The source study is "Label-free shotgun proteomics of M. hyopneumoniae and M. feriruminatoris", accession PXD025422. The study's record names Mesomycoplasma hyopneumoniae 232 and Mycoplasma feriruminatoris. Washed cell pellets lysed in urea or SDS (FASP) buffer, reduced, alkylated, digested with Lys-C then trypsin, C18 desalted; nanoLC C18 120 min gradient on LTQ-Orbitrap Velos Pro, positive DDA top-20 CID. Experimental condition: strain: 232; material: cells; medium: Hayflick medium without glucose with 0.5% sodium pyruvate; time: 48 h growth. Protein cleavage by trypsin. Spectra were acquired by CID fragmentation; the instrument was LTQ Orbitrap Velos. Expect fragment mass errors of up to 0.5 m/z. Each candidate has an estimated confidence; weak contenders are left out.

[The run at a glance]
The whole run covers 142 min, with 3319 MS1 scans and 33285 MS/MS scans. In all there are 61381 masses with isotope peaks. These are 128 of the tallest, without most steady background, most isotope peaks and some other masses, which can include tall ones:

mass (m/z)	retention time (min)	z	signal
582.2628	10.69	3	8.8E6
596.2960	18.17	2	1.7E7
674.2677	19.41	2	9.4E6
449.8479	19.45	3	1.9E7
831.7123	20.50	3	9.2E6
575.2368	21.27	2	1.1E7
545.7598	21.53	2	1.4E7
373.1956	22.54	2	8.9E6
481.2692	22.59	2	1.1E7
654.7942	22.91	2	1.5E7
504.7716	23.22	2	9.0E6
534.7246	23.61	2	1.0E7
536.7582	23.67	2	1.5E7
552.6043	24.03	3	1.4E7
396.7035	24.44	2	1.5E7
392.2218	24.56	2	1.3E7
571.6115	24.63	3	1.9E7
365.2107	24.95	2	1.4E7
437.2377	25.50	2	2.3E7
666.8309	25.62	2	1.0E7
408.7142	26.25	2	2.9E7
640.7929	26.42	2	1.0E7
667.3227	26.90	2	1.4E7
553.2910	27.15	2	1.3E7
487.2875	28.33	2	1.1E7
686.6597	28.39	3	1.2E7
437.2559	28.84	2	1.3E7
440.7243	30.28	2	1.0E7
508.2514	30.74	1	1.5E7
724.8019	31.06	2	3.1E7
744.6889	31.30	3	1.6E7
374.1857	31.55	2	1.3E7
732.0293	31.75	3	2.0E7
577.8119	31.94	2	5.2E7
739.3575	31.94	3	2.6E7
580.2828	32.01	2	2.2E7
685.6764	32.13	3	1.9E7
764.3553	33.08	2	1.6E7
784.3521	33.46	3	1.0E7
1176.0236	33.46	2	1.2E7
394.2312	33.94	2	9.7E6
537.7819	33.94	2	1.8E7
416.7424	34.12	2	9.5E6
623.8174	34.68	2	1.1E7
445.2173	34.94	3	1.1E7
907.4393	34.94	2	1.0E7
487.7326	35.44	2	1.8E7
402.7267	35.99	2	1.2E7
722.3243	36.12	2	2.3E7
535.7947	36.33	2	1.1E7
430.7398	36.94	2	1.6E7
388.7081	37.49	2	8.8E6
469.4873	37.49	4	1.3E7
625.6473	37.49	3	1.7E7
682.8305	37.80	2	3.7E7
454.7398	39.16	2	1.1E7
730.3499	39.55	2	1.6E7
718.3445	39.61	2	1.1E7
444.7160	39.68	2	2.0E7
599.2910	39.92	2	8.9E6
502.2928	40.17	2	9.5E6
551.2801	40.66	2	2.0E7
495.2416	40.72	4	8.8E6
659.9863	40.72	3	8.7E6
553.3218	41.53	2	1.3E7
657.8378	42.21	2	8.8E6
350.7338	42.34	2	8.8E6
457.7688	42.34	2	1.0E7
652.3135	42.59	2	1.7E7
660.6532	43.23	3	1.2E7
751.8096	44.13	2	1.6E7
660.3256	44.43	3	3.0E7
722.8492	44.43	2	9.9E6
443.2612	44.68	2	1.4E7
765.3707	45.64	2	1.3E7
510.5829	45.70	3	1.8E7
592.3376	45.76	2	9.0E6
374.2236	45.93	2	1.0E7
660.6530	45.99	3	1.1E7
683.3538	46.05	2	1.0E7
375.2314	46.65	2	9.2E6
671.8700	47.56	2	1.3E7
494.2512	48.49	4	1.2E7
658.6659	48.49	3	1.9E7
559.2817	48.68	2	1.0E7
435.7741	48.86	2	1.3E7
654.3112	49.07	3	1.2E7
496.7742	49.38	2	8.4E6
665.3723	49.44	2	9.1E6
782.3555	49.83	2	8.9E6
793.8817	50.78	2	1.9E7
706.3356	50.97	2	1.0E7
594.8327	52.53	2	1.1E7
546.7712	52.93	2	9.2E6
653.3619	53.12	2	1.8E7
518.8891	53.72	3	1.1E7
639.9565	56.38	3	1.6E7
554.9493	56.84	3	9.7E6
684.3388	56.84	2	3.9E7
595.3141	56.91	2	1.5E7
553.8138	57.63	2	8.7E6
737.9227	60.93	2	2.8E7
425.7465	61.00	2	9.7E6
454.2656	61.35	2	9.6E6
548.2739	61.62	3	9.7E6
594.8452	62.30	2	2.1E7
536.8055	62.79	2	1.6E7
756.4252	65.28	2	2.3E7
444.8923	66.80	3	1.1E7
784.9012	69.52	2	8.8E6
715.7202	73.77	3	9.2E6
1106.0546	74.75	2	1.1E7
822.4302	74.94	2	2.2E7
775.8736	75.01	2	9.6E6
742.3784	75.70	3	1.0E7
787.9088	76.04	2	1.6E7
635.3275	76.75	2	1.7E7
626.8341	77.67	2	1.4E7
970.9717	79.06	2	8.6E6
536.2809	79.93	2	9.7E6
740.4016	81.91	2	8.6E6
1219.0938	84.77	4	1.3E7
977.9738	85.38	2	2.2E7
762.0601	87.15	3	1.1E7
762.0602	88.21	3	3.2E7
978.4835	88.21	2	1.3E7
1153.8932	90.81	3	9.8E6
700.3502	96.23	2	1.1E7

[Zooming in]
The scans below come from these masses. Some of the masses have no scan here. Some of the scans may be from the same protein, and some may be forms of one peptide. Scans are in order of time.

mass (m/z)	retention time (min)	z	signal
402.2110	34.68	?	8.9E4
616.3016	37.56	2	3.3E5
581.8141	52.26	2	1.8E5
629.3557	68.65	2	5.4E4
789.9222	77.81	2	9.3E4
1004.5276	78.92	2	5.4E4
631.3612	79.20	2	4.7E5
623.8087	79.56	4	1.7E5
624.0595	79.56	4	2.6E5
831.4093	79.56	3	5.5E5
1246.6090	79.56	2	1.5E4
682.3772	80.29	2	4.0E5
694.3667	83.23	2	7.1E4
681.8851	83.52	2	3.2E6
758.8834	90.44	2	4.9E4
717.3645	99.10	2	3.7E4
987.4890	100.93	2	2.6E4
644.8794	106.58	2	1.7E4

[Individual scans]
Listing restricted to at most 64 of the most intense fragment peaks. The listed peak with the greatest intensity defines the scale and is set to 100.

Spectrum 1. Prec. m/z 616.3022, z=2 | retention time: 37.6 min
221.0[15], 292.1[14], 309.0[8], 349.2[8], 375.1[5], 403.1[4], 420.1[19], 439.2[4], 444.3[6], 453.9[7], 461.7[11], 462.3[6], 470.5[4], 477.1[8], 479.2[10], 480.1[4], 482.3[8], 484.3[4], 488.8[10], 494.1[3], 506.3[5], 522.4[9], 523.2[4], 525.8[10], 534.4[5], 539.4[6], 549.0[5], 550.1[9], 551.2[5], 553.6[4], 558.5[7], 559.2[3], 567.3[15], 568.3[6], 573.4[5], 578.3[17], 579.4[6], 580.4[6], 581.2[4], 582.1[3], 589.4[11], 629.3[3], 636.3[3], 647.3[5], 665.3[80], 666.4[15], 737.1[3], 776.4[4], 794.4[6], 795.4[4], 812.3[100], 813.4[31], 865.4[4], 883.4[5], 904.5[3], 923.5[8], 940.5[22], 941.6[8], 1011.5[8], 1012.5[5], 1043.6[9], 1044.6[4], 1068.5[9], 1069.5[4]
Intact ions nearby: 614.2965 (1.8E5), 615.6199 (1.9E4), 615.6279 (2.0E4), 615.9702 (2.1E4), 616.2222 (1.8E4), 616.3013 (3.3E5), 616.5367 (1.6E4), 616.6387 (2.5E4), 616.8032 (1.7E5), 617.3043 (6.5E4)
Peptide matches:
1) YGAQFSTQTTK (confident, 99%)
Source protein: RAP domain-containing protein (mhp067, Q601Y4, Mesomycoplasma hyopneumoniae)
Fragment matches:
221.0[15] <b2>, 292.1[14] <b3>, 309.0[8] <n/a>, 349.2[8] <y3>, 375.1[5] <n/a>, 403.1[4] <b4-NH3>, 420.1[19] <b4>, 439.2[4] <n/a>, 444.3[6] <n/a>, 453.9[7] <n/a>, 461.7[11] <n/a>, 462.3[6] <n/a>, 470.5[4] <n/a>, 477.1[8] <y4>, 479.2[10] <n/a>, 480.1[4] <n/a>, 482.3[8] <n/a>, 484.3[4] <n/a>, 488.8[10] <n/a>, 494.1[3] <n/a>, 506.3[5] <y9^2+>, 522.4[9] <n/a>, 523.2[4] <n/a>, 525.8[10] <y10-H2O^2+>, 534.4[5] <n/a>, 539.4[6] <n/a>, 549.0[5] <n/a>, 550.1[9] <n/a>, 551.2[5] <n/a>, 553.6[4] <n/a>, 558.5[7] <n/a>, 559.2[3] <n/a>, 567.3[15] <b5>, 568.3[6] <b5 isotope>, 573.4[5] <n/a>, 578.3[17] <y5>, 579.4[6] <y5 isotope>, 580.4[6] <n/a>, 581.2[4] <n/a>, 582.1[3] <n/a>, 589.4[11] <n/a>, 629.3[3] <n/a>, 636.3[3] <b6-H2O>, 647.3[5] <y6-H2O>, 665.3[80] <y6>, 666.4[15] <y6 isotope>, 737.1[3] <n/a>, 776.4[4] <n/a>, 794.4[6] <y7-H2O>, 795.4[4] <n/a>, 812.3[100] <y7>, 813.4[31] <y7 isotope>, 865.4[4] <b8-H2O>, 883.4[5] <b8>, 904.5[3] <n/a>, 923.5[8] <y8-NH3>, 940.5[22] <y8>, 941.6[8] <y8 isotope>, 1011.5[8] <y9>, 1012.5[5] <y9 isotope>, 1043.6[9] <n/a>, 1044.6[4] <n/a>, 1068.5[9] <y10>, 1069.5[4] <y10 isotope>

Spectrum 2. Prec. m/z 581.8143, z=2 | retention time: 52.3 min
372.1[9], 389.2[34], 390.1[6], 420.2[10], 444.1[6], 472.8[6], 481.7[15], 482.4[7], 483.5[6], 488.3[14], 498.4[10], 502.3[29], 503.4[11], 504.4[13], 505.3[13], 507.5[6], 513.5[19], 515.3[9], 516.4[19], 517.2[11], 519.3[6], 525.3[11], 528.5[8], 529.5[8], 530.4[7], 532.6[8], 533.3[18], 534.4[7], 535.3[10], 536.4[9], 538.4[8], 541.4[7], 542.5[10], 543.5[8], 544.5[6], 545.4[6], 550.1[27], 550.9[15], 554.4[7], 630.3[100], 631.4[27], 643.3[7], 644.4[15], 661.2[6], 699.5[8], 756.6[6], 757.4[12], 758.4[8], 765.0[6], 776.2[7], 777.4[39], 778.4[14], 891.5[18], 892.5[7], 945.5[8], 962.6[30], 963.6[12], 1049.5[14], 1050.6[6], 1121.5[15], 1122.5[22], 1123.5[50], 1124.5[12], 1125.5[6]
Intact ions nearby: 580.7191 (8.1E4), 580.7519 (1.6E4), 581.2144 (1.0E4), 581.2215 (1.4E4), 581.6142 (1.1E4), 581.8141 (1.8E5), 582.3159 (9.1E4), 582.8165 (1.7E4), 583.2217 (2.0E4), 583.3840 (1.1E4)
Peptide matches:
1) ISANFGAINQK (confident, 99%)
Source protein: RAP domain-containing protein (mhp067, Q601Y4, Mesomycoplasma hyopneumoniae)
Fragment matches:
372.1[9] <n/a>, 389.2[34] <y3>, 390.1[6] <y3 isotope>, 420.2[10] <n/a>, 444.1[6] <n/a>, 472.8[6] <n/a>, 481.7[15] <y9^2+>, 482.4[7] <n/a>, 483.5[6] <n/a>, 488.3[14] <n/a>, 498.4[10] <n/a>, 502.3[29] <y4>, 503.4[11] <y4 isotope>, 504.4[13] <n/a>, 505.3[13] <n/a>, 507.5[6] <n/a>, 513.5[19] <n/a>, 515.3[9] <b5-H2O>, 516.4[19] <n/a>, 517.2[11] <n/a>, 519.3[6] <n/a>, 525.3[11] <y10^2+>, 528.5[8] <n/a>, 529.5[8] <n/a>, 530.4[7] <n/a>, 532.6[8] <n/a>, 533.3[18] <b5>, 534.4[7] <b5 isotope>, 535.3[10] <n/a>, 536.4[9] <n/a>, 538.4[8] <n/a>, 541.4[7] <n/a>, 542.5[10] <n/a>, 543.5[8] <n/a>, 544.5[6] <n/a>, 545.4[6] <n/a>, 550.1[27] <n/a>, 550.9[15] <n/a>, 554.4[7] <n/a>, 630.3[100] <y6>, 631.4[27] <y6 isotope>, 643.3[7] <b7-H2O>, 644.4[15] <b7-NH3>, 661.2[6] <b7>, 699.5[8] <n/a>, 756.6[6] <n/a>, 757.4[12] <b8-NH3>, 758.4[8] <b8-NH3 isotope>, 765.0[6] <n/a>, 776.2[7] <n/a>, 777.4[39] <y7>, 778.4[14] <y7 isotope>, 891.5[18] <y8>, 892.5[7] <y8 isotope>, 945.5[8] <y9-NH3>, 962.6[30] <y9>, 963.6[12] <y9 isotope>, 1049.5[14] <y10>, 1050.6[6] <y10 isotope>, 1121.5[15] <n/a>, 1122.5[22] <n/a>, 1123.5[50] <n/a>, 1124.5[12] <n/a>, 1125.5[6] <n/a>

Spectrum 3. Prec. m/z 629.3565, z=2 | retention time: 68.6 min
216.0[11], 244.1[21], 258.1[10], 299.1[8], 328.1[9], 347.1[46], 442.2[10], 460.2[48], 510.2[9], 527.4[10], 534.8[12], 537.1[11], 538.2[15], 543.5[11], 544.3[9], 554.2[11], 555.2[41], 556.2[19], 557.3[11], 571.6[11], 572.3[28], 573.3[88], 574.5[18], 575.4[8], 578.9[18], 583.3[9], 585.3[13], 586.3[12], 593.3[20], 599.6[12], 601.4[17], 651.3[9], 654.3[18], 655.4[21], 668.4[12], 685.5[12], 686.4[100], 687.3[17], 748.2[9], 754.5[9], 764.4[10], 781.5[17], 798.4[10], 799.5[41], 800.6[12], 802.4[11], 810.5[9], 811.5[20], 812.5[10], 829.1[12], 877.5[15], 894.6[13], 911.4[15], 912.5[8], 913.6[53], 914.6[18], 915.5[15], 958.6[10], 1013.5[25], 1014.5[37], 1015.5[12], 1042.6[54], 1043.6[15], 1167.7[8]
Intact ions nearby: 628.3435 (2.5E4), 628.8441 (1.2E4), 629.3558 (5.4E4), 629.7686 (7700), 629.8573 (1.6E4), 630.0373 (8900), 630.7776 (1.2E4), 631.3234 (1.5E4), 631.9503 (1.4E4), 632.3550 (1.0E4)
Peptide matches:
1) TNENLILIAEK (confident, 99%)
Source protein: RAP domain-containing protein (mhp067, Q601Y4, Mesomycoplasma hyopneumoniae)
Fragment matches:
216.0[11] <b2>, 244.1[21] <n/a>, 258.1[10] <y2-H2O>, 299.1[8] <n/a>, 328.1[9] <b3-NH3>, 347.1[46] <y3>, 442.2[10] <b4-NH3 or y4-H2O>, 460.2[48] <y4>, 510.2[9] <n/a>, 527.4[10] <n/a>, 534.8[12] <n/a>, 537.1[11] <n/a>, 538.2[15] <n/a>, 543.5[11] <n/a>, 544.3[9] <n/a>, 554.2[11] <b5-H2O>, 555.2[41] <b5-NH3>, 556.2[19] <b5-NH3 isotope>, 557.3[11] <n/a>, 571.6[11] <n/a>, 572.3[28] <b5>, 573.3[88] <y5>, 574.5[18] <y5 isotope>, 575.4[8] <n/a>, 578.9[18] <y10^2+>, 583.3[9] <n/a>, 585.3[13] <n/a>, 586.3[12] <n/a>, 593.3[20] <n/a>, 599.6[12] <n/a>, 601.4[17] <n/a>, 651.3[9] <n/a>, 654.3[18] <n/a>, 655.4[21] <n/a>, 668.4[12] <n/a>, 685.5[12] <n/a>, 686.4[100] <y6>, 687.3[17] <y6 isotope>, 748.2[9] <n/a>, 754.5[9] <n/a>, 764.4[10] <n/a>, 781.5[17] <y7-H2O or b7-NH3>, 798.4[10] <b7>, 799.5[41] <y7>, 800.6[12] <y7 isotope>, 802.4[11] <n/a>, 810.5[9] <n/a>, 811.5[20] <n/a>, 812.5[10] <n/a>, 829.1[12] <n/a>, 877.5[15] <n/a>, 894.6[13] <n/a>, 911.4[15] <b8>, 912.5[8] <b8 isotope>, 913.6[53] <y8>, 914.6[18] <y8 isotope>, 915.5[15] <n/a>, 958.6[10] <n/a>, 1013.5[25] <n/a>, 1014.5[37] <n/a>, 1015.5[12] <n/a>, 1042.6[54] <y9>, 1043.6[15] <y9 isotope>, 1167.7[8] <n/a>

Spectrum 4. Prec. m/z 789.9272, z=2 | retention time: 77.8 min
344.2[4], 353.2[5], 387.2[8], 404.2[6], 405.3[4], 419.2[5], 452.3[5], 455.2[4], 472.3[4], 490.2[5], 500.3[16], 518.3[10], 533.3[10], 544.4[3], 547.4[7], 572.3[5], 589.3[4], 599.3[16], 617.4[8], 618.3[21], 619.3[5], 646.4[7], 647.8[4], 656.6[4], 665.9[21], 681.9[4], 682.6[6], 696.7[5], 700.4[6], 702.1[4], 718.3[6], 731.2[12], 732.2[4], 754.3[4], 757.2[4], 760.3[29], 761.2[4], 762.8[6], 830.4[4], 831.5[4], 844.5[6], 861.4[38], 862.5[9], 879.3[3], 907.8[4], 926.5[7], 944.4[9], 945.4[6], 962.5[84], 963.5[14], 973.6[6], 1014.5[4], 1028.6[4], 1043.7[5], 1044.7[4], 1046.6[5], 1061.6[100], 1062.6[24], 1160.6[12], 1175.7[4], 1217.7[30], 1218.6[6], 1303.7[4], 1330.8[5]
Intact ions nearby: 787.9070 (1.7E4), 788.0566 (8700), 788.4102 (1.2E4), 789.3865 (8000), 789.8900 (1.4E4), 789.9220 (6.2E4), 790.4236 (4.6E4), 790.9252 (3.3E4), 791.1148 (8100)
Peptide matches:
1) FTIGVVTTNLEQEK (fairly confident, 90%)
Source protein: RAP domain-containing protein (mhp067, Q601Y4, Mesomycoplasma hyopneumoniae)
Fragment matches:
344.2[4] <b3-H2O>, 353.2[5] <n/a>, 387.2[8] <y3-NH3>, 404.2[6] <y3>, 405.3[4] <n/a>, 419.2[5] <b4>, 452.3[5] <n/a>, 455.2[4] <n/a>, 472.3[4] <n/a>, 490.2[5] <n/a>, 500.3[16] <b5-H2O>, 518.3[10] <b5>, 533.3[10] <y4>, 544.4[3] <n/a>, 547.4[7] <n/a>, 572.3[5] <n/a>, 589.3[4] <a6>, 599.3[16] <b6-H2O>, 617.4[8] <b6>, 618.3[21] <n/a>, 619.3[5] <n/a>, 646.4[7] <y5>, 647.8[4] <n/a>, 656.6[4] <n/a>, 665.9[21] <y12^2+>, 681.9[4] <n/a>, 682.6[6] <n/a>, 696.7[5] <n/a>, 700.4[6] <b7-H2O>, 702.1[4] <n/a>, 718.3[6] <b7>, 731.2[12] <n/a>, 732.2[4] <n/a>, 754.3[4] <n/a>, 757.2[4] <n/a>, 760.3[29] <y6>, 761.2[4] <y6 isotope>, 762.8[6] <n/a>, 830.4[4] <n/a>, 831.5[4] <n/a>, 844.5[6] <n/a>, 861.4[38] <y7>, 862.5[9] <y7 isotope>, 879.3[3] <n/a>, 907.8[4] <n/a>, 926.5[7] <n/a>, 944.4[9] <y8-H2O>, 945.4[6] <n/a>, 962.5[84] <y8>, 963.5[14] <y8 isotope>, 973.6[6] <n/a>, 1014.5[4] <n/a>, 1028.6[4] <b10-H2O>, 1043.7[5] <n/a>, 1044.7[4] <n/a>, 1046.6[5] <b10>, 1061.6[100] <y9>, 1062.6[24] <y9 isotope>, 1160.6[12] <y10>, 1175.7[4] <b11>, 1217.7[30] <y11>, 1218.6[6] <y11 isotope>, 1303.7[4] <b12>, 1330.8[5] <y12>

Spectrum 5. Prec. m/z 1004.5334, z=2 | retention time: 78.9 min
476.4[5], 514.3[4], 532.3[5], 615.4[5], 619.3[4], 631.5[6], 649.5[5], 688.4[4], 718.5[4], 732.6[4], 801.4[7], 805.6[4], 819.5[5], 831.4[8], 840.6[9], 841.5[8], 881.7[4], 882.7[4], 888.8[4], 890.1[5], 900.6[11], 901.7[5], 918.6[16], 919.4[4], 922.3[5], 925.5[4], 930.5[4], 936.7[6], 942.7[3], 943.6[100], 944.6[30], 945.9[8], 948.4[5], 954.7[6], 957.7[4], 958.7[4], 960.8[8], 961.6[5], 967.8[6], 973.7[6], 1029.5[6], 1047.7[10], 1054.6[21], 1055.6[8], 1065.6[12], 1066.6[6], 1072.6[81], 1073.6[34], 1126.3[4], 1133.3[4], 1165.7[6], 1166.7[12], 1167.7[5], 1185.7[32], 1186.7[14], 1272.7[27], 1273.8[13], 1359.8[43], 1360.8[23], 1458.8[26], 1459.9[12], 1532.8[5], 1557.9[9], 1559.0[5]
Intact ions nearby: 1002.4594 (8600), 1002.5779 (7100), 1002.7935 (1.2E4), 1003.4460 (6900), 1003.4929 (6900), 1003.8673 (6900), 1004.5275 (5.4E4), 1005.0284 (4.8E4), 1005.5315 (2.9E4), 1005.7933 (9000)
Peptide matches:
1) YSTVVVSSIEPEQIDLTK (fairly confident, 90%)
Source protein: RAP domain-containing protein (mhp067, Q601Y4, Mesomycoplasma hyopneumoniae)
Fragment matches:
476.4[5] <y4>, 514.3[4] <n/a>, 532.3[5] <b5-H2O>, 615.4[5] <n/a>, 619.3[4] <n/a>, 631.5[6] <b6-H2O>, 649.5[5] <b6>, 688.4[4] <n/a>, 718.5[4] <b7-H2O>, 732.6[4] <n/a>, 801.4[7] <n/a>, 805.6[4] <b8-H2O>, 819.5[5] <n/a>, 831.4[8] <n/a>, 840.6[9] <n/a>, 841.5[8] <n/a>, 881.7[4] <n/a>, 882.7[4] <n/a>, 888.8[4] <n/a>, 890.1[5] <n/a>, 900.6[11] <n/a>, 901.7[5] <n/a>, 918.6[16] <b9-H2O>, 919.4[4] <n/a>, 922.3[5] <n/a>, 925.5[4] <y8-H2O>, 930.5[4] <n/a>, 936.7[6] <b9>, 942.7[3] <n/a>, 943.6[100] <y8>, 944.6[30] <y8 isotope>, 945.9[8] <n/a>, 948.4[5] <n/a>, 954.7[6] <n/a>, 957.7[4] <n/a>, 958.7[4] <n/a>, 960.8[8] <n/a>, 961.6[5] <n/a>, 967.8[6] <n/a>, 973.7[6] <n/a>, 1029.5[6] <n/a>, 1047.7[10] <b10-H2O>, 1054.6[21] <y9-H2O>, 1055.6[8] <n/a>, 1065.6[12] <b10>, 1066.6[6] <b10 isotope>, 1072.6[81] <y9>, 1073.6[34] <y9 isotope>, 1126.3[4] <n/a>, 1133.3[4] <n/a>, 1165.7[6] <n/a>, 1166.7[12] <n/a>, 1167.7[5] <n/a>, 1185.7[32] <y10>, 1186.7[14] <y10 isotope>, 1272.7[27] <y11>, 1273.8[13] <y11 isotope>, 1359.8[43] <y12>, 1360.8[23] <y12 isotope>, 1458.8[26] <y13>, 1459.9[12] <y13 isotope>, 1532.8[5] <b14>, 1557.9[9] <y14>, 1559.0[5] <y14 isotope>

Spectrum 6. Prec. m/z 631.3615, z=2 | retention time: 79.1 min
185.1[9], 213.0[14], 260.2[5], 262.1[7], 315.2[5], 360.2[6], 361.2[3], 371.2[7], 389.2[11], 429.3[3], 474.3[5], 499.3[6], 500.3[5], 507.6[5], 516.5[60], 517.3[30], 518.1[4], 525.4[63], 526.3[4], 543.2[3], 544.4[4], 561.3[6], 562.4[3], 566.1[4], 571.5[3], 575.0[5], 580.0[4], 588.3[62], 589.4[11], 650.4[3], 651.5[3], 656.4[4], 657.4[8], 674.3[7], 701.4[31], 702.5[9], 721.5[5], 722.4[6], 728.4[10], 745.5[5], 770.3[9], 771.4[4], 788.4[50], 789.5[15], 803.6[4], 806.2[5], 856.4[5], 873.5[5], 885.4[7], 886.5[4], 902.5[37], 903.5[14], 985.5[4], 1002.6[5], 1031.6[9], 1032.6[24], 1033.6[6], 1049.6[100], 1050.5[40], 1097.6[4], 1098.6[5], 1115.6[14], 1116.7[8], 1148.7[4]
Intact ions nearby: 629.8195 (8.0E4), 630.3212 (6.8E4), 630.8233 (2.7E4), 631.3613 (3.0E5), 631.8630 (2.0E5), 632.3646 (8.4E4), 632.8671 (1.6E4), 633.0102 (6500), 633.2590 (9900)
Peptide matches:
1) LVFNSLAQEIK (confident, 99%)
Source protein: Uncharacterized protein (mhp537, Q600B9, Mesomycoplasma hyopneumoniae)
Fragment matches:
185.1[9] <a2>, 213.0[14] <b2>, 260.2[5] <y2>, 262.1[7] <n/a>, 315.2[5] <n/a>, 360.2[6] <b3>, 361.2[3] <n/a>, 371.2[7] <y3-H2O>, 389.2[11] <y3>, 429.3[3] <n/a>, 474.3[5] <b4>, 499.3[6] <y4-H2O>, 500.3[5] <n/a>, 507.6[5] <n/a>, 516.5[60] <y9-H2O^2+>, 517.3[30] <y4>, 518.1[4] <y4 isotope>, 525.4[63] <y9^2+>, 526.3[4] <n/a>, 543.2[3] <b5-H2O>, 544.4[4] <n/a>, 561.3[6] <b5>, 562.4[3] <b5 isotope>, 566.1[4] <n/a>, 571.5[3] <n/a>, 575.0[5] <n/a>, 580.0[4] <n/a>, 588.3[62] <y5>, 589.4[11] <y5 isotope>, 650.4[3] <n/a>, 651.5[3] <n/a>, 656.4[4] <b6-H2O>, 657.4[8] <b6-NH3>, 674.3[7] <b6>, 701.4[31] <y6>, 702.5[9] <y6 isotope>, 721.5[5] <n/a>, 722.4[6] <n/a>, 728.4[10] <b7-NH3>, 745.5[5] <b7>, 770.3[9] <n/a>, 771.4[4] <n/a>, 788.4[50] <y7>, 789.5[15] <y7 isotope>, 803.6[4] <n/a>, 806.2[5] <n/a>, 856.4[5] <b8-NH3>, 873.5[5] <b8>, 885.4[7] <y8-NH3>, 886.5[4] <y8-NH3 isotope>, 902.5[37] <y8>, 903.5[14] <y8 isotope>, 985.5[4] <b9-NH3>, 1002.6[5] <b9>, 1031.6[9] <y9-H2O>, 1032.6[24] <y9-NH3>, 1033.6[6] <y9-NH3 isotope>, 1049.6[100] <y9>, 1050.5[40] <y9 isotope>, 1097.6[4] <b10-H2O>, 1098.6[5] <b10-NH3>, 1115.6[14] <b10>, 1116.7[8] <b10 isotope>, 1148.7[4] <y10>

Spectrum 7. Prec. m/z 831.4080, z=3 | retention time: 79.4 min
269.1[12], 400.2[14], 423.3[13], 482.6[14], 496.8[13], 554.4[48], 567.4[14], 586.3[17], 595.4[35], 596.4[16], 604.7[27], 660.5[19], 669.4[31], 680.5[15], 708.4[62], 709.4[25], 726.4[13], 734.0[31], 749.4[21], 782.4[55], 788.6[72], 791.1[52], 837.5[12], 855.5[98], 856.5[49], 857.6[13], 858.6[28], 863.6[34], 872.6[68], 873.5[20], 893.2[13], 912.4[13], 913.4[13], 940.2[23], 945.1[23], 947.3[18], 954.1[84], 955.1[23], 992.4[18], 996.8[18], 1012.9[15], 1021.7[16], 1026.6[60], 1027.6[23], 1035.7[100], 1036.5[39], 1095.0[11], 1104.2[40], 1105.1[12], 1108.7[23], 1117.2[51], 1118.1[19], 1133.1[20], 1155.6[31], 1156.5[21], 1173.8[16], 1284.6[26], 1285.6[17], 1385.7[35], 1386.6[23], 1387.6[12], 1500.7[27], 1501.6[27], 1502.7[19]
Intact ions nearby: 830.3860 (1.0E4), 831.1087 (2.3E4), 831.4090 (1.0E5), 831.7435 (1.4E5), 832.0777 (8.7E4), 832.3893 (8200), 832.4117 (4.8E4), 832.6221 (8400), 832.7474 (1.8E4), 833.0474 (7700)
Peptide matches:
1) ERPVIIFHDTEENYYYYIK (confident, 99%)
Source protein: Uncharacterized protein (mhp537, Q600B9, Mesomycoplasma hyopneumoniae)
Fragment matches:
269.1[12] <b2-NH3>, 400.2[14] <n/a>, 423.3[13] <y3>, 482.6[14] <n/a>, 496.8[13] <b8^2+>, 554.4[48] <b9^2+>, 567.4[14] <a5>, 586.3[17] <y4>, 595.4[35] <b5>, 596.4[16] <b5 isotope>, 604.7[27] <b10^2+>, 660.5[19] <b11-H2O^2+>, 669.4[31] <b11^2+>, 680.5[15] <a6>, 708.4[62] <b6>, 709.4[25] <b6 isotope>, 726.4[13] <n/a>, 734.0[31] <b12^2+>, 749.4[21] <y5>, 782.4[55] <n/a>, 788.6[72] <y18^3+>, 791.1[52] <b13^2+>, 837.5[12] <b7-H2O>, 855.5[98] <b7>, 856.5[49] <b7 isotope>, 857.6[13] <n/a>, 858.6[28] <n/a>, 863.6[34] <b14-H2O^2+>, 872.6[68] <b14^2+>, 873.5[20] <n/a>, 893.2[13] <y13^2+>, 912.4[13] <y6>, 913.4[13] <n/a>, 940.2[23] <n/a>, 945.1[23] <b15-H2O^2+>, 947.3[18] <n/a>, 954.1[84] <b15^2+>, 955.1[23] <n/a>, 992.4[18] <b8>, 996.8[18] <n/a>, 1012.9[15] <n/a>, 1021.7[16] <n/a>, 1026.6[60] <y7 or b16-H2O^2+>, 1027.6[23] <n/a>, 1035.7[100] <b16^2+>, 1036.5[39] <n/a>, 1095.0[11] <y17-H2O^2+>, 1104.2[40] <y17^2+>, 1105.1[12] <n/a>, 1108.7[23] <n/a>, 1117.2[51] <b17^2+>, 1118.1[19] <n/a>, 1133.1[20] <n/a>, 1155.6[31] <y8>, 1156.5[21] <y8 isotope>, 1173.8[16] <b18^2+>, 1284.6[26] <y9>, 1285.6[17] <y9 isotope>, 1385.7[35] <y10>, 1386.6[23] <y10 isotope>, 1387.6[12] <n/a>, 1500.7[27] <y11>, 1501.6[27] <y11 isotope>, 1502.7[19] <n/a>

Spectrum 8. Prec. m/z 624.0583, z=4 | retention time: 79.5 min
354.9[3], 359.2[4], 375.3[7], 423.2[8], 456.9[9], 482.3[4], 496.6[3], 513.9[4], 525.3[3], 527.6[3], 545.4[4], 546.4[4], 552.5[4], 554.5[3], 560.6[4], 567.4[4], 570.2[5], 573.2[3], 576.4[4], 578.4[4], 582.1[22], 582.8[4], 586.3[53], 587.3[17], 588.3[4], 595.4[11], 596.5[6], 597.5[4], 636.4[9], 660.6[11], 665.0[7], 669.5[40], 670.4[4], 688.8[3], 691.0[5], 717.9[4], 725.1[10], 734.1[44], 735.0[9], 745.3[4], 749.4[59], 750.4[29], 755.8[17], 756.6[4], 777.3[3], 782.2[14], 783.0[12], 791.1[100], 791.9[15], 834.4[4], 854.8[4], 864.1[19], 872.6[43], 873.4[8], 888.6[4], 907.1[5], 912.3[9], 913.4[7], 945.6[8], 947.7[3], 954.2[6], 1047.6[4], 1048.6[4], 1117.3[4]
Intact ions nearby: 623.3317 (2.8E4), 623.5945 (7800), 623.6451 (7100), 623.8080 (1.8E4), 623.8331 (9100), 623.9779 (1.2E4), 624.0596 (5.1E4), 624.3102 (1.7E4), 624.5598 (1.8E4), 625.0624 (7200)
Peptide matches:
1) ERPVIIFHDTEENYYYYIK at M+1 (fairly confident, 95%)
Source protein: Uncharacterized protein (mhp537, Q600B9, Mesomycoplasma hyopneumoniae)
Fragment matches:
354.9[3] <n/a>, 359.2[4] <n/a>, 375.3[7] <n/a>, 423.2[8] <y3>, 456.9[9] <y6^2+>, 482.3[4] <b4>, 496.6[3] <n/a>, 513.9[4] <n/a>, 525.3[3] <n/a>, 527.6[3] <n/a>, 545.4[4] <n/a>, 546.4[4] <n/a>, 552.5[4] <n/a>, 554.5[3] <b9^2+>, 560.6[4] <n/a>, 567.4[4] <n/a>, 570.2[5] <n/a>, 573.2[3] <n/a>, 576.4[4] <n/a>, 578.4[4] <n/a>, 582.1[22] <b14^3+>, 582.8[4] <n/a>, 586.3[53] <y4>, 587.3[17] <y4 isotope>, 588.3[4] <n/a>, 595.4[11] <b5>, 596.5[6] <n/a>, 597.5[4] <n/a>, 636.4[9] <b15^3+>, 660.6[11] <b11-H2O^2+>, 665.0[7] <n/a>, 669.5[40] <b11^2+>, 670.4[4] <n/a>, 688.8[3] <n/a>, 691.0[5] <n/a>, 717.9[4] <n/a>, 725.1[10] <b12-H2O^2+>, 734.1[44] <b12^2+>, 735.0[9] <n/a>, 745.3[4] <n/a>, 749.4[59] <y5>, 750.4[29] <y5 isotope>, 755.8[17] <n/a>, 756.6[4] <n/a>, 777.3[3] <n/a>, 782.2[14] <n/a>, 783.0[12] <n/a>, 791.1[100] <b13^2+>, 791.9[15] <n/a>, 834.4[4] <n/a>, 854.8[4] <n/a>, 864.1[19] <n/a>, 872.6[43] <b14^2+>, 873.4[8] <n/a>, 888.6[4] <n/a>, 907.1[5] <n/a>, 912.3[9] <y6>, 913.4[7] <n/a>, 945.6[8] <n/a>, 947.7[3] <n/a>, 954.2[6] <b15^2+>, 1047.6[4] <n/a>, 1048.6[4] <n/a>, 1117.3[4] <n/a>

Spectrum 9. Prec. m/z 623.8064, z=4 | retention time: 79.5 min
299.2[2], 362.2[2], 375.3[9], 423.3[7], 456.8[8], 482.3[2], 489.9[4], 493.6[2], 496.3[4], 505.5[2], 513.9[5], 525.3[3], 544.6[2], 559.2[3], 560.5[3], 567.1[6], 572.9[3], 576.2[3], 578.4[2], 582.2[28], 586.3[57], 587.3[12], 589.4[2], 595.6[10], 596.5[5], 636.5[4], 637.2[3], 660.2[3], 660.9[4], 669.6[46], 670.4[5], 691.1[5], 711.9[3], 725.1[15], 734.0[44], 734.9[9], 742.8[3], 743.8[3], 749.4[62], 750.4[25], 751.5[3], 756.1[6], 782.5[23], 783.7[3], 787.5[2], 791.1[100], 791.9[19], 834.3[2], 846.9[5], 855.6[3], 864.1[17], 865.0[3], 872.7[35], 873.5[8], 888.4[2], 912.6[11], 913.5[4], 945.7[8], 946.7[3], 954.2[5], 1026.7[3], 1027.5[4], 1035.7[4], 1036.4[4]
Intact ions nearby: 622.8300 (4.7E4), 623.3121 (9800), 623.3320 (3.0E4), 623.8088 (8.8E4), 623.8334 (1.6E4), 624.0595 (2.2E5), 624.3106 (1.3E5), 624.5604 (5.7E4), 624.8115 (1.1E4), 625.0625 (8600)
Same neutral mass as scan 7, in a different charge state and at about the same time. Recurring here: that scan's b11^2+, b12^2+, b13^2+, b14^2+, y3, y4, y5 and y6.
Peptide matches:
1) ERPVIIFHDTEENYYYYIK (confident, 99%)
Source protein: Uncharacterized protein (mhp537, Q600B9, Mesomycoplasma hyopneumoniae)
Fragment matches:
299.2[2] <n/a>, 362.2[2] <n/a>, 375.3[9] <y5^2+>, 423.3[7] <y3>, 456.8[8] <y6^2+>, 482.3[2] <b4>, 489.9[4] <n/a>, 493.6[2] <n/a>, 496.3[4] <n/a>, 505.5[2] <n/a>, 513.9[5] <n/a>, 525.3[3] <n/a>, 544.6[2] <n/a>, 559.2[3] <n/a>, 560.5[3] <n/a>, 567.1[6] <n/a>, 572.9[3] <n/a>, 576.2[3] <n/a>, 578.4[2] <n/a>, 582.2[28] <b14^3+>, 586.3[57] <y4>, 587.3[12] <y4 isotope>, 589.4[2] <n/a>, 595.6[10] <n/a>, 596.5[5] <n/a>, 636.5[4] <n/a>, 637.2[3] <n/a>, 660.2[3] <n/a>, 660.9[4] <n/a>, 669.6[46] <b11^2+>, 670.4[5] <n/a>, 691.1[5] <n/a>, 711.9[3] <n/a>, 725.1[15] <b12-H2O^2+>, 734.0[44] <b12^2+>, 734.9[9] <n/a>, 742.8[3] <n/a>, 743.8[3] <n/a>, 749.4[62] <y5>, 750.4[25] <y5 isotope>, 751.5[3] <n/a>, 756.1[6] <n/a>, 782.5[23] <n/a>, 783.7[3] <n/a>, 787.5[2] <n/a>, 791.1[100] <b13^2+>, 791.9[19] <n/a>, 834.3[2] <n/a>, 846.9[5] <n/a>, 855.6[3] <b7>, 864.1[17] <n/a>, 865.0[3] <n/a>, 872.7[35] <b14^2+>, 873.5[8] <n/a>, 888.4[2] <n/a>, 912.6[11] <y6>, 913.5[4] <y6 isotope>, 945.7[8] <n/a>, 946.7[3] <n/a>, 954.2[5] <n/a>, 1026.7[3] <n/a>, 1027.5[4] <n/a>, 1035.7[4] <n/a>, 1036.4[4] <n/a>

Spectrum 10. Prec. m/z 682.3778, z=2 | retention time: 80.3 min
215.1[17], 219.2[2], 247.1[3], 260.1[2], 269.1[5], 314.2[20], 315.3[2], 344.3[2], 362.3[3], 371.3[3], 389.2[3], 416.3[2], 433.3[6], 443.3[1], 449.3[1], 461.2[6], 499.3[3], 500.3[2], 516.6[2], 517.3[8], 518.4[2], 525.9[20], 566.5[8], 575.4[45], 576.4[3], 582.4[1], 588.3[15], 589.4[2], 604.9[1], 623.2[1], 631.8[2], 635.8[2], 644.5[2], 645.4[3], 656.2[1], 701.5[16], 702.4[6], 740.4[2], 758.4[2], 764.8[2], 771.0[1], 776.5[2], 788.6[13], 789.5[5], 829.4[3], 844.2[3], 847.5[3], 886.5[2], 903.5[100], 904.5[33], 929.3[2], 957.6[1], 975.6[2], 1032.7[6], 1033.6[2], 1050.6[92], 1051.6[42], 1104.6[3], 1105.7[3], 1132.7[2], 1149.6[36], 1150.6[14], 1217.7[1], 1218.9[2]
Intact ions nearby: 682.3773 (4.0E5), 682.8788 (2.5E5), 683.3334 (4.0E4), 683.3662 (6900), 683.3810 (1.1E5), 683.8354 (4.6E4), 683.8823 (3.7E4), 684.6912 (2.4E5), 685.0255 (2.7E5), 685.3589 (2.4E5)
Against scan 6, the neutral mass is about 102.03 Da heavier. The peaks in common include scan 6's y2, y3, y4, y5, y6 and y7. Shifted by that mass: that scan's b4 to 576.4 (b5 here), b7 to 847.5 (b8 here), b9 to 1104.6 (b10 here).
Peptide matches:
1) TLVFN[+0.9840]SLAQEIK (confident, 99%)
Source protein: Uncharacterized protein (mhp537, Q600B9, Mesomycoplasma hyopneumoniae)
Fragment matches:
215.1[17] <b2>, 219.2[2] <n/a>, 247.1[3] <n/a>, 260.1[2] <y2>, 269.1[5] <n/a>, 314.2[20] <b3>, 315.3[2] <n/a>, 344.3[2] <n/a>, 362.3[3] <n/a>, 371.3[3] <y3-H2O>, 389.2[3] <y3>, 416.3[2] <n/a>, 433.3[6] <a4>, 443.3[1] <b4-H2O>, 449.3[1] <n/a>, 461.2[6] <b4>, 499.3[3] <y4-H2O>, 500.3[2] <n/a>, 516.6[2] <n/a>, 517.3[8] <y4>, 518.4[2] <y4 isotope>, 525.9[20] <y9^2+>, 566.5[8] <n/a>, 575.4[45] <y10^2+>, 576.4[3] <b5>, 582.4[1] <n/a>, 588.3[15] <y5>, 589.4[2] <y5 isotope>, 604.9[1] <n/a>, 623.2[1] <n/a>, 631.8[2] <y11^2+>, 635.8[2] <n/a>, 644.5[2] <n/a>, 645.4[3] <b6-H2O>, 656.2[1] <n/a>, 701.5[16] <y6>, 702.4[6] <y6 isotope>, 740.4[2] <n/a>, 758.4[2] <b7-H2O>, 764.8[2] <n/a>, 771.0[1] <n/a>, 776.5[2] <n/a>, 788.6[13] <y7>, 789.5[5] <y7 isotope>, 829.4[3] <b8-H2O>, 844.2[3] <n/a>, 847.5[3] <b8>, 886.5[2] <y8-NH3>, 903.5[100] <y8>, 904.5[33] <y8 isotope>, 929.3[2] <n/a>, 957.6[1] <n/a>, 975.6[2] <n/a>, 1032.7[6] <y9-H2O>, 1033.6[2] <n/a>, 1050.6[92] <y9>, 1051.6[42] <y9 isotope>, 1104.6[3] <b10>, 1105.7[3] <b10 isotope>, 1132.7[2] <n/a>, 1149.6[36] <y10>, 1150.6[14] <y10 isotope>, 1217.7[1] <n/a>, 1218.9[2] <n/a>

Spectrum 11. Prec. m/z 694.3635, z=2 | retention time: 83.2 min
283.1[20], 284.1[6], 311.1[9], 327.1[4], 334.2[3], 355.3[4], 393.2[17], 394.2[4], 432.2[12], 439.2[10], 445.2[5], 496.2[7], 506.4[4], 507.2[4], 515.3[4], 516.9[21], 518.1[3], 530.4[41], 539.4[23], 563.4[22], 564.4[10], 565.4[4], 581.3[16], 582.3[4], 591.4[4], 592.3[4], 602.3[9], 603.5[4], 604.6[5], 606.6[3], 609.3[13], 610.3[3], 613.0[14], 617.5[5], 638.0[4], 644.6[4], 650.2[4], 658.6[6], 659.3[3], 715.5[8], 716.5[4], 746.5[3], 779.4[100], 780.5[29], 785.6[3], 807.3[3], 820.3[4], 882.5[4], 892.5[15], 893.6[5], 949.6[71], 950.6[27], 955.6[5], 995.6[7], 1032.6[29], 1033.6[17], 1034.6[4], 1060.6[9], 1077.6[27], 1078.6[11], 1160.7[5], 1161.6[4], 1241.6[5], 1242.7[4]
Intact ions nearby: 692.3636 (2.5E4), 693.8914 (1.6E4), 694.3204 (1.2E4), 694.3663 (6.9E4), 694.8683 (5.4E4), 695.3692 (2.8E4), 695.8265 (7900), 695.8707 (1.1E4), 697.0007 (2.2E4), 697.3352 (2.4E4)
Peptide matches:
1) YFQGISEGIFVK (confident, 99%)
Source protein: RAP domain-containing protein (mhp067, Q601Y4, Mesomycoplasma hyopneumoniae)
Fragment matches:
283.1[20] <a2>, 284.1[6] <n/a>, 311.1[9] <b2>, 327.1[4] <n/a>, 334.2[3] <n/a>, 355.3[4] <n/a>, 393.2[17] <y3>, 394.2[4] <y3 isotope>, 432.2[12] <n/a>, 439.2[10] <b3>, 445.2[5] <n/a>, 496.2[7] <b4>, 506.4[4] <y4>, 507.2[4] <n/a>, 515.3[4] <n/a>, 516.9[21] <n/a>, 518.1[3] <n/a>, 530.4[41] <y10-H2O^2+>, 539.4[23] <y10^2+>, 563.4[22] <y5>, 564.4[10] <y5 isotope>, 565.4[4] <n/a>, 581.3[16] <a5>, 582.3[4] <n/a>, 591.4[4] <b5-H2O>, 592.3[4] <n/a>, 602.3[9] <n/a>, 603.5[4] <n/a>, 604.6[5] <n/a>, 606.6[3] <n/a>, 609.3[13] <b5>, 610.3[3] <b5 isotope>, 613.0[14] <y11^2+>, 617.5[5] <n/a>, 638.0[4] <n/a>, 644.6[4] <n/a>, 650.2[4] <n/a>, 658.6[6] <n/a>, 659.3[3] <n/a>, 715.5[8] <n/a>, 716.5[4] <n/a>, 746.5[3] <n/a>, 779.4[100] <y7>, 780.5[29] <y7 isotope>, 785.6[3] <n/a>, 807.3[3] <b7-H2O>, 820.3[4] <n/a>, 882.5[4] <b8>, 892.5[15] <y8>, 893.6[5] <y8 isotope>, 949.6[71] <y9>, 950.6[27] <y9 isotope>, 955.6[5] <n/a>, 995.6[7] <b9>, 1032.6[29] <n/a>, 1033.6[17] <n/a>, 1034.6[4] <n/a>, 1060.6[9] <y10-NH3>, 1077.6[27] <y10>, 1078.6[11] <y10 isotope>, 1160.7[5] <n/a>, 1161.6[4] <n/a>, 1241.6[5] <b11>, 1242.7[4] <b11 isotope>

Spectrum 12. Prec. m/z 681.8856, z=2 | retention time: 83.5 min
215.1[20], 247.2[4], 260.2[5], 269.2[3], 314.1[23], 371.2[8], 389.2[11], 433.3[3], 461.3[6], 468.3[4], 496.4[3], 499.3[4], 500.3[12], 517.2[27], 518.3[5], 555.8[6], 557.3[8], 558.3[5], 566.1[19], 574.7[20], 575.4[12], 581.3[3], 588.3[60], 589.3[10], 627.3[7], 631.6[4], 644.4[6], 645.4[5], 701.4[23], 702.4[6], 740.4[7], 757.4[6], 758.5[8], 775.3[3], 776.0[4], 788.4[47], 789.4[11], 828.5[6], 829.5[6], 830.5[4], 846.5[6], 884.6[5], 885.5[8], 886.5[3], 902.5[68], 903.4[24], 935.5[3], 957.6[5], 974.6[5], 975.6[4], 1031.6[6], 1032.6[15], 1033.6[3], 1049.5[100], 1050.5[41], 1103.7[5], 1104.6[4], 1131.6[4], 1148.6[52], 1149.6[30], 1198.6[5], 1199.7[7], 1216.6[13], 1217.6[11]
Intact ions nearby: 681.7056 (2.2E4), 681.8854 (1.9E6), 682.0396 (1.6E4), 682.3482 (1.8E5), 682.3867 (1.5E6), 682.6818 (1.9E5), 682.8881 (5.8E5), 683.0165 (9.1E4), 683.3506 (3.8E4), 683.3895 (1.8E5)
Compared with scan 10, this peptide measures about 0.98 Da lighter. Shared peaks include that scan's b3, b4, y2, y3, y4, y5, y6 and y7.
Peptide matches:
1) TLVFNSLAQEIK (confident, 99%)
Source protein: Uncharacterized protein (mhp537, Q600B9, Mesomycoplasma hyopneumoniae)
Fragment matches:
215.1[20] <b2>, 247.2[4] <n/a>, 260.2[5] <y2>, 269.2[3] <n/a>, 314.1[23] <b3>, 371.2[8] <y3-H2O>, 389.2[11] <y3>, 433.3[3] <a4>, 461.3[6] <b4>, 468.3[4] <n/a>, 496.4[3] <n/a>, 499.3[4] <y4-H2O>, 500.3[12] <y4-NH3>, 517.2[27] <y4>, 518.3[5] <y4 isotope>, 555.8[6] <n/a>, 557.3[8] <b5-H2O>, 558.3[5] <n/a>, 566.1[19] <n/a>, 574.7[20] <y10^2+>, 575.4[12] <b5>, 581.3[3] <n/a>, 588.3[60] <y5>, 589.3[10] <y5 isotope>, 627.3[7] <n/a>, 631.6[4] <n/a>, 644.4[6] <b6-H2O>, 645.4[5] <n/a>, 701.4[23] <y6>, 702.4[6] <y6 isotope>, 740.4[7] <n/a>, 757.4[6] <b7-H2O>, 758.5[8] <n/a>, 775.3[3] <b7>, 776.0[4] <n/a>, 788.4[47] <y7>, 789.4[11] <y7 isotope>, 828.5[6] <b8-H2O>, 829.5[6] <b8-NH3>, 830.5[4] <b8-NH3 isotope>, 846.5[6] <b8>, 884.6[5] <n/a>, 885.5[8] <y8-NH3>, 886.5[3] <y8-NH3 isotope>, 902.5[68] <y8>, 903.4[24] <y8 isotope>, 935.5[3] <n/a>, 957.6[5] <n/a>, 974.6[5] <b9>, 975.6[4] <b9 isotope>, 1031.6[6] <y9-H2O>, 1032.6[15] <n/a>, 1033.6[3] <n/a>, 1049.5[100] <y9>, 1050.5[41] <y9 isotope>, 1103.7[5] <b10>, 1104.6[4] <b10 isotope>, 1131.6[4] <y10-NH3>, 1148.6[52] <y10>, 1149.6[30] <y10 isotope>, 1198.6[5] <b11-H2O>, 1199.7[7] <b11-NH3>, 1216.6[13] <b11>, 1217.6[11] <b11 isotope>

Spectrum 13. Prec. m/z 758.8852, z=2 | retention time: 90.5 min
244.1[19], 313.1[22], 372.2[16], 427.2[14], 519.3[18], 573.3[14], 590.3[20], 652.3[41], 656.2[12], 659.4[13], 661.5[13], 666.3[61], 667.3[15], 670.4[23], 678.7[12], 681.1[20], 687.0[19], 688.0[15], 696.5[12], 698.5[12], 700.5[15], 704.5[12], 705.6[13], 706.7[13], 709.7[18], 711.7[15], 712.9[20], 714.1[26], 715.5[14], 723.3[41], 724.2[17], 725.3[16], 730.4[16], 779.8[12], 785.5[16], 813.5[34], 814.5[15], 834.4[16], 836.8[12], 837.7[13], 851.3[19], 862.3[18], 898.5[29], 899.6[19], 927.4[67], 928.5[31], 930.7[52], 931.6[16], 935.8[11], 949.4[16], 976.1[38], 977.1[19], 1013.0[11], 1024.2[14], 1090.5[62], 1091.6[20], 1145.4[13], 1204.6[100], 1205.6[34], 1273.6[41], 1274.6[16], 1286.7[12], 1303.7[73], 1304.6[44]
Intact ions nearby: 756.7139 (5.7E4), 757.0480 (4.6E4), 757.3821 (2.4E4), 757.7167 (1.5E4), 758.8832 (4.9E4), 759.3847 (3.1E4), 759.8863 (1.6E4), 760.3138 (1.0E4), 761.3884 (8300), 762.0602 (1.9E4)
Peptide matches:
1) NVVNYNFFFQPK (confident, 99%)
Source protein: RAP domain-containing protein (mhp067, Q601Y4, Mesomycoplasma hyopneumoniae)
Fragment matches:
244.1[19] <y2>, 313.1[22] <b3>, 372.2[16] <y3>, 427.2[14] <b4>, 519.3[18] <y4>, 573.3[14] <b5-NH3>, 590.3[20] <b5>, 652.3[41] <y10^2+>, 656.2[12] <n/a>, 659.4[13] <n/a>, 661.5[13] <n/a>, 666.3[61] <y5>, 667.3[15] <y5 isotope>, 670.4[23] <n/a>, 678.7[12] <n/a>, 681.1[20] <n/a>, 687.0[19] <n/a>, 688.0[15] <n/a>, 696.5[12] <n/a>, 698.5[12] <n/a>, 700.5[15] <n/a>, 704.5[12] <n/a>, 705.6[13] <n/a>, 706.7[13] <n/a>, 709.7[18] <n/a>, 711.7[15] <n/a>, 712.9[20] <n/a>, 714.1[26] <n/a>, 715.5[14] <n/a>, 723.3[41] <n/a>, 724.2[17] <n/a>, 725.3[16] <n/a>, 730.4[16] <n/a>, 779.8[12] <n/a>, 785.5[16] <n/a>, 813.5[34] <y6>, 814.5[15] <y6 isotope>, 834.4[16] <b7-NH3>, 836.8[12] <n/a>, 837.7[13] <n/a>, 851.3[19] <b7>, 862.3[18] <n/a>, 898.5[29] <n/a>, 899.6[19] <n/a>, 927.4[67] <y7>, 928.5[31] <y7 isotope>, 930.7[52] <n/a>, 931.6[16] <n/a>, 935.8[11] <n/a>, 949.4[16] <n/a>, 976.1[38] <n/a>, 977.1[19] <n/a>, 1013.0[11] <n/a>, 1024.2[14] <n/a>, 1090.5[62] <y8>, 1091.6[20] <y8 isotope>, 1145.4[13] <b9>, 1204.6[100] <y9>, 1205.6[34] <y9 isotope>, 1273.6[41] <b10>, 1274.6[16] <b10 isotope>, 1286.7[12] <n/a>, 1303.7[73] <y10>, 1304.6[44] <y10 isotope>

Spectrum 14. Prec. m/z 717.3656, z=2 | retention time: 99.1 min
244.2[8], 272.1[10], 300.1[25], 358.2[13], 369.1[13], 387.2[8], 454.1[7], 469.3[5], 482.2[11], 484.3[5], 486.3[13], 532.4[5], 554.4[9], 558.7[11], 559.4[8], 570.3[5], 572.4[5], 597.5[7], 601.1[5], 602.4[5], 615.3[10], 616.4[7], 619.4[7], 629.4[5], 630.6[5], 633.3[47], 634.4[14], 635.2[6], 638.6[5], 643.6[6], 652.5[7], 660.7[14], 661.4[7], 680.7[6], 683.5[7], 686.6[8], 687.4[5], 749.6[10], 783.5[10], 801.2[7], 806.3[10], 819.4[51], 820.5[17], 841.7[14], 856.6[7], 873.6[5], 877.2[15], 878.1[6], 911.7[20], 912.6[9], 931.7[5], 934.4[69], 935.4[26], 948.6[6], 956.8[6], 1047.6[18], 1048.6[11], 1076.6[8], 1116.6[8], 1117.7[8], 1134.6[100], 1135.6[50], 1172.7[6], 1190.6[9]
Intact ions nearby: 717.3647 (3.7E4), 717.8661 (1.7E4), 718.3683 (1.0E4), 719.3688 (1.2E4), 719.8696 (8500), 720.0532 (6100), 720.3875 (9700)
Peptide matches:
1) IWSIDWFQNPK (confident, 99%)
Source protein: RAP domain-containing protein (mhp067, Q601Y4, Mesomycoplasma hyopneumoniae)
Fragment matches:
244.2[8] <y2>, 272.1[10] <a2>, 300.1[25] <b2>, 358.2[13] <y3>, 369.1[13] <b3-H2O>, 387.2[8] <b3>, 454.1[7] <n/a>, 469.3[5] <y4-NH3>, 482.2[11] <b4-H2O>, 484.3[5] <n/a>, 486.3[13] <y4>, 532.4[5] <n/a>, 554.4[9] <n/a>, 558.7[11] <n/a>, 559.4[8] <n/a>, 570.3[5] <n/a>, 572.4[5] <n/a>, 597.5[7] <n/a>, 601.1[5] <n/a>, 602.4[5] <n/a>, 615.3[10] <b5>, 616.4[7] <n/a>, 619.4[7] <n/a>, 629.4[5] <n/a>, 630.6[5] <n/a>, 633.3[47] <y5>, 634.4[14] <y5 isotope>, 635.2[6] <n/a>, 638.6[5] <n/a>, 643.6[6] <n/a>, 652.5[7] <n/a>, 660.7[14] <n/a>, 661.4[7] <n/a>, 680.7[6] <n/a>, 683.5[7] <n/a>, 686.6[8] <n/a>, 687.4[5] <n/a>, 749.6[10] <n/a>, 783.5[10] <b6-H2O>, 801.2[7] <n/a>, 806.3[10] <n/a>, 819.4[51] <y6>, 820.5[17] <y6 isotope>, 841.7[14] <n/a>, 856.6[7] <n/a>, 873.6[5] <n/a>, 877.2[15] <n/a>, 878.1[6] <n/a>, 911.7[20] <n/a>, 912.6[9] <n/a>, 931.7[5] <n/a>, 934.4[69] <y7>, 935.4[26] <y7 isotope>, 948.6[6] <b7>, 956.8[6] <n/a>, 1047.6[18] <y8>, 1048.6[11] <y8 isotope>, 1076.6[8] <b8>, 1116.6[8] <y9-H2O>, 1117.7[8] <n/a>, 1134.6[100] <y9>, 1135.6[50] <y9 isotope>, 1172.7[6] <b9-H2O>, 1190.6[9] <b9>

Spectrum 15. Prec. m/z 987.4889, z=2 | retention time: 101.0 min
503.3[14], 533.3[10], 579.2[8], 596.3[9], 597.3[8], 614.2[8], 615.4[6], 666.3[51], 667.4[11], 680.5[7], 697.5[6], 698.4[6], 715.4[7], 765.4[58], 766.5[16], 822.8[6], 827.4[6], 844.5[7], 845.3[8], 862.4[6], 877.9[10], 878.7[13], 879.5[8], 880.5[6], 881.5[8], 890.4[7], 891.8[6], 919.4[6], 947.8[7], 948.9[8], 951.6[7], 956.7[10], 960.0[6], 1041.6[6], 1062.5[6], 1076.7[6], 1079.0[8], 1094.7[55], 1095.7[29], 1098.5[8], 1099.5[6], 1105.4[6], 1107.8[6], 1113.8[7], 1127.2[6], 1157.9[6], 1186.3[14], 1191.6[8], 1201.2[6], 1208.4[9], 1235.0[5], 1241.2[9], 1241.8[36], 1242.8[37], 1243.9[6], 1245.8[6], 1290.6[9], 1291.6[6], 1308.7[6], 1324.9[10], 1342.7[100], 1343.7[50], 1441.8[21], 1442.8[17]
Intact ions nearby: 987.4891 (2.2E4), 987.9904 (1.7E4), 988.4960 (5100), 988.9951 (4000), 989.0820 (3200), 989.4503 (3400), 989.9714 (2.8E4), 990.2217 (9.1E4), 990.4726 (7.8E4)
Peptide matches:
1) TTSNEVTFESIVYNELK (confident, 99%)
Source protein: RAP domain-containing protein (mhp067, Q601Y4, Mesomycoplasma hyopneumoniae)
Fragment matches:
503.3[14] <y4>, 533.3[10] <b5>, 579.2[8] <n/a>, 596.3[9] <n/a>, 597.3[8] <n/a>, 614.2[8] <b6-H2O>, 615.4[6] <n/a>, 666.3[51] <y5>, 667.4[11] <y5 isotope>, 680.5[7] <n/a>, 697.5[6] <n/a>, 698.4[6] <n/a>, 715.4[7] <b7-H2O>, 765.4[58] <y6>, 766.5[16] <y6 isotope>, 822.8[6] <n/a>, 827.4[6] <n/a>, 844.5[7] <n/a>, 845.3[8] <n/a>, 862.4[6] <b8-H2O>, 877.9[10] <n/a>, 878.7[13] <y7>, 879.5[8] <y7 isotope>, 880.5[6] <n/a>, 881.5[8] <n/a>, 890.4[7] <n/a>, 891.8[6] <n/a>, 919.4[6] <n/a>, 947.8[7] <n/a>, 948.9[8] <n/a>, 951.6[7] <n/a>, 956.7[10] <n/a>, 960.0[6] <n/a>, 1041.6[6] <n/a>, 1062.5[6] <n/a>, 1076.7[6] <y9-H2O>, 1079.0[8] <n/a>, 1094.7[55] <y9>, 1095.7[29] <y9 isotope>, 1098.5[8] <n/a>, 1099.5[6] <n/a>, 1105.4[6] <n/a>, 1107.8[6] <n/a>, 1113.8[7] <n/a>, 1127.2[6] <n/a>, 1157.9[6] <n/a>, 1186.3[14] <n/a>, 1191.6[8] <b11-H2O>, 1201.2[6] <n/a>, 1208.4[9] <n/a>, 1235.0[5] <n/a>, 1241.2[9] <n/a>, 1241.8[36] <y10>, 1242.8[37] <n/a>, 1243.9[6] <n/a>, 1245.8[6] <n/a>, 1290.6[9] <b12-H2O>, 1291.6[6] <n/a>, 1308.7[6] <b12>, 1324.9[10] <n/a>, 1342.7[100] <y11>, 1343.7[50] <y11 isotope>, 1441.8[21] <y12>, 1442.8[17] <y12 isotope>

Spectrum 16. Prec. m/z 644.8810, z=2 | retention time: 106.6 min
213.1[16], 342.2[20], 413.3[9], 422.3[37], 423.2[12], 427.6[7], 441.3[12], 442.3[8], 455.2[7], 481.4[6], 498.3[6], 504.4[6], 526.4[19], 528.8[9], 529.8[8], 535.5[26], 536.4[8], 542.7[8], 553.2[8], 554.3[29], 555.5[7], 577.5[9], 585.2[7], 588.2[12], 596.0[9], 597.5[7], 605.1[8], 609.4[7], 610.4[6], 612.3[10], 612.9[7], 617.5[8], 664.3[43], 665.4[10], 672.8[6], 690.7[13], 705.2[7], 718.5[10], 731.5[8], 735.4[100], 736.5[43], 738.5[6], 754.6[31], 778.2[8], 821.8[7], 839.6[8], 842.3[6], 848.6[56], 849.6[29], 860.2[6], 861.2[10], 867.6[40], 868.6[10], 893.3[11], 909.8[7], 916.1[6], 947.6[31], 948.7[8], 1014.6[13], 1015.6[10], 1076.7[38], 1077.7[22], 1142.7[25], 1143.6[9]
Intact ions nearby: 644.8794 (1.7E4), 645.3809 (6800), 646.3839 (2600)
Peptide matches:
1) VLEVLAEIFQK (confident, 99%)
Source protein: RAP domain-containing protein (mhp067, Q601Y4, Mesomycoplasma hyopneumoniae)
Fragment matches:
213.1[16] <b2>, 342.2[20] <b3>, 413.3[9] <a4>, 422.3[37] <y3>, 423.2[12] <n/a>, 427.6[7] <n/a>, 441.3[12] <b4>, 442.3[8] <n/a>, 455.2[7] <n/a>, 481.4[6] <n/a>, 498.3[6] <n/a>, 504.4[6] <n/a>, 526.4[19] <a5>, 528.8[9] <n/a>, 529.8[8] <n/a>, 535.5[26] <y4>, 536.4[8] <n/a>, 542.7[8] <n/a>, 553.2[8] <n/a>, 554.3[29] <b5>, 555.5[7] <n/a>, 577.5[9] <n/a>, 585.2[7] <n/a>, 588.2[12] <n/a>, 596.0[9] <n/a>, 597.5[7] <a6>, 605.1[8] <n/a>, 609.4[7] <n/a>, 610.4[6] <n/a>, 612.3[10] <n/a>, 612.9[7] <n/a>, 617.5[8] <n/a>, 664.3[43] <y5>, 665.4[10] <y5 isotope>, 672.8[6] <n/a>, 690.7[13] <n/a>, 705.2[7] <n/a>, 718.5[10] <n/a>, 731.5[8] <n/a>, 735.4[100] <y6>, 736.5[43] <y6 isotope>, 738.5[6] <n/a>, 754.6[31] <b7>, 778.2[8] <n/a>, 821.8[7] <n/a>, 839.6[8] <a8>, 842.3[6] <n/a>, 848.6[56] <y7>, 849.6[29] <y7 isotope>, 860.2[6] <n/a>, 861.2[10] <n/a>, 867.6[40] <b8>, 868.6[10] <b8 isotope>, 893.3[11] <n/a>, 909.8[7] <n/a>, 916.1[6] <n/a>, 947.6[31] <y8>, 948.7[8] <y8 isotope>, 1014.6[13] <b9>, 1015.6[10] <b9 isotope>, 1076.7[38] <y9>, 1077.7[22] <y9 isotope>, 1142.7[25] <b10>, 1143.6[9] <b10 isotope>

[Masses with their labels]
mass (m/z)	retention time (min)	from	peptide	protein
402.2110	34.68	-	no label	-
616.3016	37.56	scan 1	YGAQFSTQTTK	mhp067
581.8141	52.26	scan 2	ISANFGAINQK	mhp067
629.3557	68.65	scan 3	TNENLILIAEK	mhp067
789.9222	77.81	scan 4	FTIGVVTTNLEQEK	mhp067
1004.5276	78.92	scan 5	YSTVVVSSIEPEQIDLTK	mhp067
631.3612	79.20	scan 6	LVFNSLAQEIK	mhp537
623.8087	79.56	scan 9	ERPVIIFHDTEENYYYYIK	mhp537
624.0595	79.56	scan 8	ERPVIIFHDTEENYYYYIK at M+1	mhp537
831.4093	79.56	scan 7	ERPVIIFHDTEENYYYYIK	mhp537
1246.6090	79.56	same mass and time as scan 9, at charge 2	ERPVIIFHDTEENYYYYIK	mhp537
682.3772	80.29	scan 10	TLVFN[+0.9840]SLAQEIK	mhp537
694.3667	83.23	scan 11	YFQGISEGIFVK	mhp067
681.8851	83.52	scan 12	TLVFNSLAQEIK	mhp537
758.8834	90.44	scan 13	NVVNYNFFFQPK	mhp067
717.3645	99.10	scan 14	IWSIDWFQNPK	mhp067
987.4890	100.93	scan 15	TTSNEVTFESIVYNELK	mhp067
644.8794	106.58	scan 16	VLEVLAEIFQK	mhp067

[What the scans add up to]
- Scans 1, 2, 3, 4, 5, 11, 13, 14, 15 and 16: 10 peptides of RAP domain-containing protein (mhp067, Q601Y4, Mesomycoplasma hyopneumoniae). These scans cover residues 1099-1109, 1114-1127, 1143-1154, 1181-1191, 1206-1223, 1241-1268, 1336-1346, 1377-1387 and 1481-1492 of its 1566 residues.
- Scans 6, 7, 8, 9, 10 and 12: 3 peptides of Uncharacterized protein (mhp537, Q600B9, Mesomycoplasma hyopneumoniae). These scans cover residues 17-47 of its 382 residues.